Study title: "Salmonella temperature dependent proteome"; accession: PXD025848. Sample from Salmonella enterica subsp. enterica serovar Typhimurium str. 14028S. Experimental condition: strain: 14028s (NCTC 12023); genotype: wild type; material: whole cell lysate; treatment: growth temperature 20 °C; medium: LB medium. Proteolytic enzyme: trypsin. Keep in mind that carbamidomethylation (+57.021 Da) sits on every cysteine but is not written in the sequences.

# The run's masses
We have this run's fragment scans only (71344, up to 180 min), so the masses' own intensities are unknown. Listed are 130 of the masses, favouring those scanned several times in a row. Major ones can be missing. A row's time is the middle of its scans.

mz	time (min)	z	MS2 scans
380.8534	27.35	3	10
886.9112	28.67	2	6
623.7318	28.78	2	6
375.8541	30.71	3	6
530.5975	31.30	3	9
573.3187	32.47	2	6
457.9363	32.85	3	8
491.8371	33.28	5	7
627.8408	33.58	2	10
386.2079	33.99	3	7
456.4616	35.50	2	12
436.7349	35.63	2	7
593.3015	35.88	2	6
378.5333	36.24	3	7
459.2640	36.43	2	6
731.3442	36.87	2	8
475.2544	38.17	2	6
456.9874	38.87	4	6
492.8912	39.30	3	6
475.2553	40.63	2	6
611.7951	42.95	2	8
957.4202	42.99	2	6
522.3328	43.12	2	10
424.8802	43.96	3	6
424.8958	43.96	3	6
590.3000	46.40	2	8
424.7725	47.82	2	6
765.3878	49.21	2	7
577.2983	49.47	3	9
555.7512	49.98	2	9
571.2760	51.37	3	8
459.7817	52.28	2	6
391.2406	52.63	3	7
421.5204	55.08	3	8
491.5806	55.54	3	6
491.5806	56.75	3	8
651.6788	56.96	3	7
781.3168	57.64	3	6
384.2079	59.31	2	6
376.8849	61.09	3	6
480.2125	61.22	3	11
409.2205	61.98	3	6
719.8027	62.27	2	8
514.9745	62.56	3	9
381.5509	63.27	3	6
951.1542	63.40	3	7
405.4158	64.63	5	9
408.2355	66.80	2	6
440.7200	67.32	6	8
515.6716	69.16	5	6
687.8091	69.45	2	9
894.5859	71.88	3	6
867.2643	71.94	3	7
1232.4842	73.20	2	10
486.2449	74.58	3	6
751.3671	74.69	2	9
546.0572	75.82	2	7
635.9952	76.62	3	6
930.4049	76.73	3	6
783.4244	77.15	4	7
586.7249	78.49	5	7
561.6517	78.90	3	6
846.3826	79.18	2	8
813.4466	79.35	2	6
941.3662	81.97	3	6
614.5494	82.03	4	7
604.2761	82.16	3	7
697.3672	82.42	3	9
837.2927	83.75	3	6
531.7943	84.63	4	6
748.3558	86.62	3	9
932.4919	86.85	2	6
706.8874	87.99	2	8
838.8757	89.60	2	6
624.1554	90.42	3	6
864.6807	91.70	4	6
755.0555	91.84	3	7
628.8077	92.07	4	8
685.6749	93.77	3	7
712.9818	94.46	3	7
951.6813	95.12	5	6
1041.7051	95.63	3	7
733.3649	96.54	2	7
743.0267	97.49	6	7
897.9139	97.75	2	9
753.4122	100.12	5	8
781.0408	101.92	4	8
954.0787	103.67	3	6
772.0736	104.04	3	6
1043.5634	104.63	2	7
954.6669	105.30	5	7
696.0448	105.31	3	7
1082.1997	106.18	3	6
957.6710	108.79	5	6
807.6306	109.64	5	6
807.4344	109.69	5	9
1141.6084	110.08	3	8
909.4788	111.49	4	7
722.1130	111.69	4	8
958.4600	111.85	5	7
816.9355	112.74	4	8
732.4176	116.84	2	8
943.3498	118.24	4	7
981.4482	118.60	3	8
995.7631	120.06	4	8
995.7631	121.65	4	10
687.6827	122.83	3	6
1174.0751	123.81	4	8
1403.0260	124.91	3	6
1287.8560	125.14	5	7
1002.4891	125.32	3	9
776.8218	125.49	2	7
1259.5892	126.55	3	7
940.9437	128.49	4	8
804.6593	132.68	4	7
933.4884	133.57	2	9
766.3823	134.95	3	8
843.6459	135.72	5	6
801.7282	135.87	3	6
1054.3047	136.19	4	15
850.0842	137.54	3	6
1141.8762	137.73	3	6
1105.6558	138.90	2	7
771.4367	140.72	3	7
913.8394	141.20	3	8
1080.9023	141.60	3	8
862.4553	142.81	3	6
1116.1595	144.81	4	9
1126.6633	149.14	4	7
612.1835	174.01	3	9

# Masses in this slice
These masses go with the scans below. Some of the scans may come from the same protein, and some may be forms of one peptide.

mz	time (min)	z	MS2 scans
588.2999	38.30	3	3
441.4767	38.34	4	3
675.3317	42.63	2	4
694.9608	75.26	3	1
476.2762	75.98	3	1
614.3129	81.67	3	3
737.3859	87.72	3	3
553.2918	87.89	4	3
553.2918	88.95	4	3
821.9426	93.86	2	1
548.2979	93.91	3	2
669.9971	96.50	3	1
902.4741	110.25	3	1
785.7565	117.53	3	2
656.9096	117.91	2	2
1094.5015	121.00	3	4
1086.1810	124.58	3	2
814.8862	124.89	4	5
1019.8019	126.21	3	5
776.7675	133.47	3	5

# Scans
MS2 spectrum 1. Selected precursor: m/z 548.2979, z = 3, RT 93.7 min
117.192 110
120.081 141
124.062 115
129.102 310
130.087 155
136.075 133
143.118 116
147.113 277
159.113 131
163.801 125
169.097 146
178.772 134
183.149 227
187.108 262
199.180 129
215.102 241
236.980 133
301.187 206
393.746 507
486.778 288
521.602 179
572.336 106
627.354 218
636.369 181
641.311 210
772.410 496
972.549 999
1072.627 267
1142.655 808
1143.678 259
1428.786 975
Peptide call: VDGTQAVADVRAALEK
Confidence: 0.90
Peak assignments:
129.102 y1-H2O
130.087 y1-NH3
147.113 y1
187.108 a2
215.102 b2
393.746 y7²⁺
486.778 y9²⁺
772.410 y15²⁺
972.549 y9
1142.655 y11
1428.786 y14

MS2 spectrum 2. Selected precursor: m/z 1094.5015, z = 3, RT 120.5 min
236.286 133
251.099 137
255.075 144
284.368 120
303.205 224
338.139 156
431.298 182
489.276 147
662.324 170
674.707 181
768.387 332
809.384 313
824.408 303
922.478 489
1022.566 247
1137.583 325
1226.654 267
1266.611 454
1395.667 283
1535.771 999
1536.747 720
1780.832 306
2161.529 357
Peptide call: TSGCSGMAYVLEFVDEPTAEDTVFEDKGVK
Confidence: 0.60
Other possibilities: another sequence or form, 0.40
Peak assignments:
303.205 y3
431.298 y4
489.276 internal VLEF
768.387 y14²⁺
824.408 y15-NH3²⁺
1022.566 y9
1137.583 y10
1266.611 y11
1535.771 y14

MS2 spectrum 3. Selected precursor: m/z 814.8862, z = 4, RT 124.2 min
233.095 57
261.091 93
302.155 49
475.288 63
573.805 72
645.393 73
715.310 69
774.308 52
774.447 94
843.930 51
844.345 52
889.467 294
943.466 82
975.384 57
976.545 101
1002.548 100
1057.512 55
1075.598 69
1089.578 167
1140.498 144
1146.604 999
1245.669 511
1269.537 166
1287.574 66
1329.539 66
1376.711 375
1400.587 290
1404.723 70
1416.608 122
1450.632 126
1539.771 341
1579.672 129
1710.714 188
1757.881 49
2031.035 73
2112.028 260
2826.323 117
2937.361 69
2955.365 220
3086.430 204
Peptide call: GIMEGEYDHLPEQAFYMVGSIDEAVEKAK
Confidence: 0.99
Peak assignments:
233.095 internal ME-CO
261.091 internal ME
302.155 b3
475.288 y4
573.805 y11²⁺
645.393 y6
774.447 y7
843.930 y15²⁺
889.467 y8
943.466 y17²⁺
1002.548 y9
1089.578 y10
1146.604 y11
1245.669 y12
1376.711 y13
1539.771 y14
1757.881 y16
2112.028 y19
2826.323 y25
2937.361 y26-H2O
2955.365 y26
3086.430 y27

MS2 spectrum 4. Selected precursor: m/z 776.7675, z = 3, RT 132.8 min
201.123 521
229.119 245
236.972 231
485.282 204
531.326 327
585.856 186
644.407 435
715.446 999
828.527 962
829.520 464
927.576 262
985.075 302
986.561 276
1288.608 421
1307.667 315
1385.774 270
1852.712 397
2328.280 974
Peptide call: DIMDAGKLVTDELVIALVKER
Confidence: 0.90
Peak assignments:
201.123 a2
229.119 b2
531.326 y4
644.407 y5
715.446 y6
828.527 y7
985.075 y18²⁺
1288.608 b12
1385.774 y12
2328.280 parent

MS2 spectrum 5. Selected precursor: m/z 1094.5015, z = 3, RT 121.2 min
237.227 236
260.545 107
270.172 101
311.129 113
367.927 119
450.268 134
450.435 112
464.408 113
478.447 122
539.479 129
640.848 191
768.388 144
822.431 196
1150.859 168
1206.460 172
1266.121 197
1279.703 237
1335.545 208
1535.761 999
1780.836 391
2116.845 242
Peptide call: TSGCSGMAYVLEFVDEPTAEDTVFEDKGVK
Confidence: 0.60
Other possibilities: another sequence or form, 0.40
Peak assignments:
768.388 y14²⁺
822.431 y7
1535.761 y14

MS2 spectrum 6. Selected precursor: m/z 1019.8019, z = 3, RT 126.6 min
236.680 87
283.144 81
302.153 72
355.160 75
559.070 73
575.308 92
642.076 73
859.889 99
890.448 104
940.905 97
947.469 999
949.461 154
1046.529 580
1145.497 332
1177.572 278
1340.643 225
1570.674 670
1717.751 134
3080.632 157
Compared with scan 3, the neutral mass is about 199.13 Da lighter. The peaks in common include that scan's b3. Shifted by that mass: scan 3's y7 to 575.308 (y5 here), y10 to 890.448 (y8 here), y11 to 947.469 (y9 here), y12 to 1046.529 (y10 here), y13 to 1177.572 (y11 here).
Peptide call: GIMEGEYDHLPEQAFYMVGSIDEAVEK
Confidence: 0.90
Peak assignments:
302.153 b3
355.160 internal PEQ
575.308 y5
890.448 y8
940.905 b16²⁺
947.469 y9
1046.529 y10
1145.497 b10
1177.572 y11
1340.643 y12
1570.674 b14
1717.751 b15

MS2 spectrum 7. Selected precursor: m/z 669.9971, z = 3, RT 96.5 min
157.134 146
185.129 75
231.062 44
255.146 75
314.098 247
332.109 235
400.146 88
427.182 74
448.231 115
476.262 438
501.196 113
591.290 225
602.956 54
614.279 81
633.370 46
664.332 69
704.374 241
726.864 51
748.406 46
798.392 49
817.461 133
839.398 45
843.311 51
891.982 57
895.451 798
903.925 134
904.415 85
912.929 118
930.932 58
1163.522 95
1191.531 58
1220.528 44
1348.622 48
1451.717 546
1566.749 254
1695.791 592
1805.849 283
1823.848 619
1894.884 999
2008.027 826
Peptide call: IAQEDCRNGFLLDGFPR
Confidence: 0.99
Peak assignments:
157.134 a2
185.129 b2
255.146 y2-NH3
476.262 y4
591.290 y5
704.374 y6
817.461 y7
839.398 y14-H2O²⁺
903.925 y15-NH3²⁺
1163.522 a10
1191.531 b10
1451.717 y12
1566.749 y13
1695.791 y14
1805.849 y15-H2O
1823.848 y15
1894.884 y16

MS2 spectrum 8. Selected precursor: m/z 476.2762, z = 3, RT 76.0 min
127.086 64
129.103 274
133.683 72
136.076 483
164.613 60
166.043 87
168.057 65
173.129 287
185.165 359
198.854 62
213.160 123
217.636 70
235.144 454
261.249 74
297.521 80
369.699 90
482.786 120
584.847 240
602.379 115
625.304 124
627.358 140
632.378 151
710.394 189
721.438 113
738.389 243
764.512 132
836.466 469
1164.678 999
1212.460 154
Peptide call: YVSLKDTIRGFK
Confidence: 0.85
Other possibilities: another sequence or form, 0.15
Peak assignments:
129.103 y1-H2O
136.076 immonium Y
235.144 a2
482.786 y8²⁺
632.378 y11²⁺
721.438 y6
836.466 y7
1164.678 y10

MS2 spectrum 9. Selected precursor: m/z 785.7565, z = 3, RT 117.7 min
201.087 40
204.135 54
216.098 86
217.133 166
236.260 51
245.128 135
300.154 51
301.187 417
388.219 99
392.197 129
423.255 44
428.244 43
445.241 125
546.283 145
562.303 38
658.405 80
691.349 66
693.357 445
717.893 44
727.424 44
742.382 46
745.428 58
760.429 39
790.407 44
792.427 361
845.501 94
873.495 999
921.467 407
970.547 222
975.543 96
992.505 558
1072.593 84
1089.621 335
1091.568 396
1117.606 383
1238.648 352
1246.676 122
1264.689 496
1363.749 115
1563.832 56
Peptide call: IQRFLSQPFFVAEVFTGSPGK
Confidence: 0.99
Peak assignments:
201.087 internal AE
204.135 y2
216.098 internal SQ
217.133 internal PF-CO
245.128 internal PF
300.154 internal VAE
301.187 y3
388.219 y4
392.197 internal PFF
428.244 b7-H2O²⁺
445.241 y5
546.283 y6
562.303 internal PFFVA
658.405 b5
691.349 internal PFFVAE
693.357 y7
717.893 b12²⁺
727.424 b6-H2O
745.428 b6
792.427 y8
845.501 a7
873.495 b7
921.467 y9
970.547 b8
992.505 y10
1089.621 a9
1091.568 y11
1117.606 b9
1238.648 y12
1246.676 b10-H2O
1264.689 b10
1363.749 b11
1563.832 b13

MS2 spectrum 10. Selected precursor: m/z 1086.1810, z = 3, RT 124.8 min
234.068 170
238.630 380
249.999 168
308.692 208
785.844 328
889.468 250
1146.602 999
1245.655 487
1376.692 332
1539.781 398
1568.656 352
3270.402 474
The same neutral mass as scan 3, in a different charge state. The peaks in common include scan 3's y8, y11, y12, y13 and y14.
Peptide call: GIMEGEYDHLPEQAFYMVGSIDEAVEKAK
Confidence: 0.60
Other possibilities: another sequence or form, 0.40
Peak assignments:
785.844 b14²⁺
889.468 y8
1146.602 y11
1245.655 y12
1376.692 y13
1539.781 y14

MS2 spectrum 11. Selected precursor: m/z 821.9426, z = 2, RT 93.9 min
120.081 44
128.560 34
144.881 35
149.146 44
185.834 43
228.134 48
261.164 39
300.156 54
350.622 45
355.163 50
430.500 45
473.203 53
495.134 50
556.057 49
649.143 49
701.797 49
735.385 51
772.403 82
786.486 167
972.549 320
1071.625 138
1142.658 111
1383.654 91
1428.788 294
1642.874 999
The same neutral mass as scan 1, at another charge and at about the same time. Shared peaks include that scan's y9, y11, y14 and y15²⁺.
Peptide call: VDGTQAVADVRAALEK
Confidence: 0.90
Peak assignments:
355.163 b4-H2O
772.403 y15²⁺
786.486 y7
972.549 y9
1071.625 y10
1142.658 y11
1428.788 y14
1642.874 parent

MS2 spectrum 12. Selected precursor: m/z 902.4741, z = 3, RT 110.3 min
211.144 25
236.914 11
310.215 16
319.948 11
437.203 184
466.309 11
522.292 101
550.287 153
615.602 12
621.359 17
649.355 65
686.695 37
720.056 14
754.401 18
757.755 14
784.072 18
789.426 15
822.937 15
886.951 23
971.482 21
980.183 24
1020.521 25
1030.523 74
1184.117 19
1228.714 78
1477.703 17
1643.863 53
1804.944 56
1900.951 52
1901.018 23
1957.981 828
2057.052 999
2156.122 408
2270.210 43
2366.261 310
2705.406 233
Peptide call: [Gln->pyro-Glu]-QLDPLVVGQEHYDTARGVQSILQR
Confidence: 0.90
Peak assignments:
211.144 internal PL
310.215 internal PLV
437.203 b4
522.292 a5
550.287 b5
621.359 a6
649.355 b6
789.426 y21³⁺
886.951 y15²⁺
1020.521 y18-NH3²⁺
1228.714 y11
1477.703 b13
1643.863 y14
1900.951 y16
1957.981 y17
2057.052 y18
2156.122 y19
2366.261 y21
2705.406 parent

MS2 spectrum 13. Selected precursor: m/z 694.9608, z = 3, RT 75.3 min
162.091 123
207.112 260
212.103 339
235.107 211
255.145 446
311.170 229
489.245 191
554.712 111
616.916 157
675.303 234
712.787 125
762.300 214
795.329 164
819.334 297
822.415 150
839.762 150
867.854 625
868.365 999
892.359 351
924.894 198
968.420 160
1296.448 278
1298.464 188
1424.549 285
Peptide call: FSNPNVKDECGCGESFHV
Confidence: 0.99
Peak assignments:
207.112 a2
212.103 internal NP
235.107 b2
255.145 y2
311.170 internal PNV
489.245 y4
675.303 y6
712.787 y12²⁺
819.334 y14²⁺
867.854 y15²⁺
892.359 y8
924.894 y16²⁺
968.420 y17²⁺
1296.448 y11
1424.549 y12

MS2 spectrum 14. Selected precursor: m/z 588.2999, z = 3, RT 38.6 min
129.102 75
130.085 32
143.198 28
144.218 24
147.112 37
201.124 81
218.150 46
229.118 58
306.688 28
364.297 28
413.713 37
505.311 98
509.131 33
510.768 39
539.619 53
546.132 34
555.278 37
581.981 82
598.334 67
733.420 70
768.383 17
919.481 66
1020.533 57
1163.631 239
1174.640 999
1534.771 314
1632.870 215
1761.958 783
Peptide call: VEGKDDVTGEDLTTRK
Confidence: 0.90
Peak assignments:
129.102 y1-H2O
130.085 y1-NH3
147.112 y1
201.124 a2
229.118 b2
505.311 y4
510.768 y9²⁺
555.278 y15³⁺
733.420 y6
919.481 y8
1020.533 y9
1534.771 y14

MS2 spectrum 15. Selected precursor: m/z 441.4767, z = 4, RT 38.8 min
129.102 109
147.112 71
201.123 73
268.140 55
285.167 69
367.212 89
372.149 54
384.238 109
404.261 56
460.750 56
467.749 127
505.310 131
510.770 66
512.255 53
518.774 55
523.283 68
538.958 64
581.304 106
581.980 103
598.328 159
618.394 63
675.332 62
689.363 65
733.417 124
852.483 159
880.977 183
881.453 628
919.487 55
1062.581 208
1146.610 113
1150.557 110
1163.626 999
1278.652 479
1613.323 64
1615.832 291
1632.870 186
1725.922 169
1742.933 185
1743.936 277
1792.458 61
The same neutral mass as scan 14, in a different charge state and at about the same time. Shared peaks include that scan's y1, y4, y6, y8 and y9²⁺.
Peptide call: VEGKDDVTGEDLTTRK
Confidence: 0.90
Peak assignments:
129.102 y1-H2O
147.112 y1
201.123 a2
367.212 y6²⁺
404.261 y3
505.310 y4
510.770 y9²⁺
512.255 y14³⁺
618.394 y5
675.332 y12²⁺
733.417 y6
919.487 y8

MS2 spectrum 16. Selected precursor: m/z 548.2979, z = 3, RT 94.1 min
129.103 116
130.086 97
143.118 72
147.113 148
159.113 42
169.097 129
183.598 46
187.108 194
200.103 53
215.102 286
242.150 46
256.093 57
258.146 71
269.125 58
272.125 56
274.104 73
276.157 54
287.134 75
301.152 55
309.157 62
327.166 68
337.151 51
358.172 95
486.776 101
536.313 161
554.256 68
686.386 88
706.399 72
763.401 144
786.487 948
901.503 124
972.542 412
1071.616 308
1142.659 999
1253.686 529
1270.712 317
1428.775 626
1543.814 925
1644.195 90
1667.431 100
The same precursor as scan 1 and at about the same time. Recurring here: scan 1's b2, y1, y9, y9²⁺, y11 and y14.
Peptide call: VDGTQAVADVRAALEK
Confidence: 0.99
Peak assignments:
129.103 y1-H2O
130.086 y1-NH3
147.113 y1
187.108 a2
200.103 internal QA
215.102 b2
242.150 internal AVA
256.093 internal DGT-H2O
258.146 y2-H2O
269.125 internal GTQ-H2O
272.125 b3
274.104 internal DGT
276.157 y2
287.134 internal GTQ
301.152 internal TQA
358.172 internal GTQA
486.776 y9²⁺
536.313 y10²⁺
554.256 b6-H2O
686.386 y13²⁺
763.401 y15-H2O²⁺
786.487 y7
901.503 y8
972.542 y9
1071.616 y10
1142.659 y11
1253.686 y12-NH3
1270.712 y12
1428.775 y14
1543.814 y15

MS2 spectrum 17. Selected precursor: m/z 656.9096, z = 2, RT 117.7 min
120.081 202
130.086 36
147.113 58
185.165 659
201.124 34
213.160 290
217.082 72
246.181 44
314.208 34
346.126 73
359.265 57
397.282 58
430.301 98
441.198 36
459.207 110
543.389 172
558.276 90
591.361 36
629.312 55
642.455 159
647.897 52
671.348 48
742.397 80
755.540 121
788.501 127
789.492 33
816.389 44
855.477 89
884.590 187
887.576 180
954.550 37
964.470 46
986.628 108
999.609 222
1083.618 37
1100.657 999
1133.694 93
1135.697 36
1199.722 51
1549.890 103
Peptide call: LVTDELVIALVK
Confidence: 0.99
Peak assignments:
130.086 y1-NH3
147.113 y1
185.165 a2
201.124 internal VT
213.160 b2
217.082 internal TD
246.181 y2
314.208 b3
346.126 internal TDE
359.265 y3
397.282 internal LVIA
430.301 y4
459.207 internal TDEL
543.389 y5
558.276 b5
591.361 y11-H2O²⁺
642.455 y6
647.897 parent-H2O²⁺
755.540 y7
884.590 y8
954.550 b9
999.609 y9
1100.657 y10
1199.722 y11

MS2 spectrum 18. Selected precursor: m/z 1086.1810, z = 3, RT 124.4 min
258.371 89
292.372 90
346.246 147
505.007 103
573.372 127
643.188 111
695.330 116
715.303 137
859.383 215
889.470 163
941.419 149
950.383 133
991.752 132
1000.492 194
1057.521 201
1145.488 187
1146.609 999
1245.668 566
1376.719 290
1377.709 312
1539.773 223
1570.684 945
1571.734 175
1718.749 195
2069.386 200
The same neutral mass as scan 3, at another charge and at about the same time. The peaks in common include scan 3's y8, y11, y12, y13 and y14.
Peptide call: GIMEGEYDHLPEQAFYMVGSIDEAVEKAK
Confidence: 0.90
Peak assignments:
346.246 y3
859.383 b15²⁺
889.470 y8
1145.488 b10
1146.609 y11
1245.668 y12
1376.719 y13
1539.773 y14
1570.684 b14

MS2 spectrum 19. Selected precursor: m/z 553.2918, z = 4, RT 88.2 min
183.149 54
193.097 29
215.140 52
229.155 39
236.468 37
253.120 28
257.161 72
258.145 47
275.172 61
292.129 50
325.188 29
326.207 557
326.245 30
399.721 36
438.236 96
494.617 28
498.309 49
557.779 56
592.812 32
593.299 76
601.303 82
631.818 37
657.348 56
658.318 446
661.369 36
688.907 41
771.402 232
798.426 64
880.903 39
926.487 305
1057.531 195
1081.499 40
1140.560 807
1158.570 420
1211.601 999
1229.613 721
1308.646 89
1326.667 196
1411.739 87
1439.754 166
Peptide call: RLVEYHQMTAPLIGYYQK
Confidence: 0.99
Peak assignments:
257.161 y2-H2O
258.145 y2-NH3
275.172 y2
292.129 internal YQ
399.721 b6²⁺
438.236 y3
498.309 b4
601.303 y4
658.318 y5
661.369 b5
771.402 y6
798.426 b6
926.487 b7
1057.531 b8
1140.560 b9-H2O
1158.570 b9
1211.601 b10-H2O
1229.613 b10
1308.646 b11-H2O
1326.667 b11
1439.754 b12

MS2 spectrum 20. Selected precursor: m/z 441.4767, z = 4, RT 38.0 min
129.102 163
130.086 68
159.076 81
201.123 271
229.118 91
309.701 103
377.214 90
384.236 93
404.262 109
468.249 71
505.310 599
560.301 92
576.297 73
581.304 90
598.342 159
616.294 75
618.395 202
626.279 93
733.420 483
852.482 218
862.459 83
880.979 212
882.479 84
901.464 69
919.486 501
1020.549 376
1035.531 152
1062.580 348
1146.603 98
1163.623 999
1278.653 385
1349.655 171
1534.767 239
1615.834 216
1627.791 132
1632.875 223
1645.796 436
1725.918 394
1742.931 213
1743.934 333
Same precursor as scan 15. Recurring here: that scan's y3, y4, y5, y6 and y8.
Peptide call: VEGKDDVTGEDLTTRK
Confidence: 0.99
Peak assignments:
129.102 y1-H2O
130.086 y1-NH3
159.076 internal TG
201.123 a2
229.118 b2
309.701 y5²⁺
404.262 y3
505.310 y4
560.301 y10²⁺
618.395 y5
626.279 b6-H2O
733.420 y6
862.459 y7
919.486 y8
1349.655 y12
1534.767 y14
1645.796 y15-H2O

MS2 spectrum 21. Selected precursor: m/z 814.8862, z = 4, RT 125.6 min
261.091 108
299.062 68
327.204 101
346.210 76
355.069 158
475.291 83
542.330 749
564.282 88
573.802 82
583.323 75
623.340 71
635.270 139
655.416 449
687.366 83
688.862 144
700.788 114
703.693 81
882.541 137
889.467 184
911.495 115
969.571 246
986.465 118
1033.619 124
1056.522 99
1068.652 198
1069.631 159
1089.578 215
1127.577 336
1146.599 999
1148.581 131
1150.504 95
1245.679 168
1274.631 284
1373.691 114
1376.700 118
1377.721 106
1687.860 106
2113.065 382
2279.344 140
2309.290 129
The same precursor as scan 3. Shared peaks include that scan's y4, y8, y10, y11, y11²⁺, y12 and y13.
Peptide call: GIMEGEYDHLPEQAFYMVGSIDEAVEKAK
Confidence: 0.90
Peak assignments:
475.291 y4
573.802 y11²⁺
623.340 y12²⁺
688.862 y13²⁺
889.467 y8
1056.522 y19²⁺
1089.578 y10
1146.599 y11
1245.679 y12
1376.700 y13
Further peaks fit a co-eluting peptide: AAAIQQTNLTDFVVSNILPVAQK (3+), giving b4 327.204, y3 346.210, y5 542.330, b6 583.323, y6 655.416, y8 882.541, b9 911.495, y9 969.571, b11 1127.577

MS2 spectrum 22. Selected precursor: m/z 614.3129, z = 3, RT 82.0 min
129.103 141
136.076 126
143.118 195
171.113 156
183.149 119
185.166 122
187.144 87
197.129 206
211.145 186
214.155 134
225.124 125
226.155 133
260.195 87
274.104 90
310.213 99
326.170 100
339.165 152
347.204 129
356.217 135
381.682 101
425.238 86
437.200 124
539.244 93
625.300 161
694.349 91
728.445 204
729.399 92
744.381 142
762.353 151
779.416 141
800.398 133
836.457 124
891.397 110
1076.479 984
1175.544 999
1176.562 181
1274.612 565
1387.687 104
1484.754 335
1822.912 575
Peptide call: QLDPLVVGQEHYDTAR
Confidence: 0.99
Peak assignments:
136.076 immonium Y
183.149 internal PL-CO
211.145 internal PL
214.155 a2
225.124 b2-NH3
310.213 internal PLV
326.170 internal LDP
339.165 b3-H2O
347.204 y3
381.682 y6²⁺
425.238 internal DPLV
437.200 b4-NH3
625.300 y5
694.349 y12²⁺
762.353 y6
800.398 y14²⁺
891.397 y7
1076.479 y9
1175.544 y10
1274.612 y11
1387.687 y12
1484.754 y13

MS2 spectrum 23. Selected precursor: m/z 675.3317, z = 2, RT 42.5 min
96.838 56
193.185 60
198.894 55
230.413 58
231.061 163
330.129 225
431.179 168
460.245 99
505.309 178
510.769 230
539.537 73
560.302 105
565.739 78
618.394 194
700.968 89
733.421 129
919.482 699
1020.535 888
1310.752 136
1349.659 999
Compared with scan 15, the neutral mass is about 413.23 Da lighter. The peaks in common include that scan's y4, y5, y6, y8 and y9²⁺.
Peptide call: DDVTGEDLTTRK
Confidence: 0.99
Peak assignments:
231.061 b2
330.129 b3
431.179 b4
460.245 y8²⁺
505.309 y4
510.769 y9²⁺
560.302 y10²⁺
618.394 y5
733.421 y6
919.482 y8
1020.535 y9
1349.659 parent

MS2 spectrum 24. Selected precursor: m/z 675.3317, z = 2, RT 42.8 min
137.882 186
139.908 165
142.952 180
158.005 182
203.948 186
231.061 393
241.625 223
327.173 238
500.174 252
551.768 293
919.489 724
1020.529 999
Same precursor as scan 23 and at about the same time. Recurring here: that scan's b2, y8 and y9.
Peptide call: DDVTGEDLTTRK
Confidence: 0.90
Peak assignments:
231.061 b2
919.489 y8
1020.529 y9

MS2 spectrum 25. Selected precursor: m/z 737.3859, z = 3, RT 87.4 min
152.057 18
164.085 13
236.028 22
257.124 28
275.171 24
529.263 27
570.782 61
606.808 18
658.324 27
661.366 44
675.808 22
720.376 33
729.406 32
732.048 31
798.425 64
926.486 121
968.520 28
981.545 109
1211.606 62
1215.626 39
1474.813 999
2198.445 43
Same neutral mass as scan 19, in a different charge state. Recurring here: that scan's b5, b6, b7, y2 and y5.
Peptide call: RLVEYHQMTAPLIGYYQK
Confidence: 0.90
Peak assignments:
275.171 y2
529.263 b8²⁺
570.782 b9-H2O²⁺
658.324 y5
661.366 b5
720.376 b12²⁺
798.425 b6
926.486 b7
981.545 y8
1211.606 b10-H2O

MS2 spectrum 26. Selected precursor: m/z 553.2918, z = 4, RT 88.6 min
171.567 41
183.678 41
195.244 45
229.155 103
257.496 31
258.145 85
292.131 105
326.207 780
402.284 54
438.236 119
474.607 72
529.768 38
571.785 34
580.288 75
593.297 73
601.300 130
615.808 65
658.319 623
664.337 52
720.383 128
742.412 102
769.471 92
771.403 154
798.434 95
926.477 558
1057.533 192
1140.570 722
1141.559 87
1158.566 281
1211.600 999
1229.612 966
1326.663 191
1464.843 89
Same precursor as scan 19 and at about the same time. The peaks in common include that scan's b8, b9, b10, b11, y3, y4, y5 and y6.
Peptide call: RLVEYHQMTAPLIGYYQK
Confidence: 0.99
Peak assignments:
258.145 y2-NH3
292.131 internal YQ
438.236 y3
601.300 y4
658.319 y5
720.383 b12²⁺
771.403 y6
798.434 b6
926.477 b7
1057.533 b8
1140.570 b9-H2O
1141.559 b9-NH3
1158.566 b9
1211.600 b10-H2O
1229.612 b10
1326.663 b11

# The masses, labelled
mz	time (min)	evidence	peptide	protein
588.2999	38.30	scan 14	VEGKDDVTGEDLTTRK	adk
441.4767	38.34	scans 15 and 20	VEGKDDVTGEDLTTRK	adk
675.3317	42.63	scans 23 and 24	DDVTGEDLTTRK	adk
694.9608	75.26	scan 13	FSNPNVKDECGCGESFHV	iscA
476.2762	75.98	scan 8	YVSLKDTIRGFK	atpD
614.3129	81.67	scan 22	QLDPLVVGQEHYDTAR	atpD
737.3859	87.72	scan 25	RLVEYHQMTAPLIGYYQK	adk
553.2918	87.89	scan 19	RLVEYHQMTAPLIGYYQK	adk
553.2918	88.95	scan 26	RLVEYHQMTAPLIGYYQK	adk
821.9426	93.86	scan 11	VDGTQAVADVRAALEK	adk
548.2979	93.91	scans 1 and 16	VDGTQAVADVRAALEK	adk
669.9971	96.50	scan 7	IAQEDCRNGFLLDGFPR	adk
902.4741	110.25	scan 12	[Gln->pyro-Glu]-QLDPLVVGQEHYDTARGVQSILQR	atpD
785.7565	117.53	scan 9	IQRFLSQPFFVAEVFTGSPGK	atpD
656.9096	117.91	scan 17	LVTDELVIALVK	adk
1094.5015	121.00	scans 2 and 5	TSGCSGMAYVLEFVDEPTAEDTVFEDKGVK (uncertain)	iscA, if the peptide is right
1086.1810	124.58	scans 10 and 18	GIMEGEYDHLPEQAFYMVGSIDEAVEKAK	atpD
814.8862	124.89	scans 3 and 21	GIMEGEYDHLPEQAFYMVGSIDEAVEKAK	atpD
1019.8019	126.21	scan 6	GIMEGEYDHLPEQAFYMVGSIDEAVEK	atpD
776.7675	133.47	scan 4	DIMDAGKLVTDELVIALVKER	adk

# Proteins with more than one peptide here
- Scans 1, 4, 7, 11, 14, 15, 16, 17, 19, 20, 23, 24, 25 and 26: 7 peptides of Adenylate kinase (adk, P0A1V4). These scans cover residues 51-88, 142-157, 167-184 and 196-211 of its 214 residues.
- Scans 3, 6, 8, 9, 12, 18, 21 and 22: 6 peptides of ATP synthase subunit beta (atpD, Q7CPE2). These scans cover residues 344-367 and 397-458 of its 460 residues. Scan 10 may belong here too.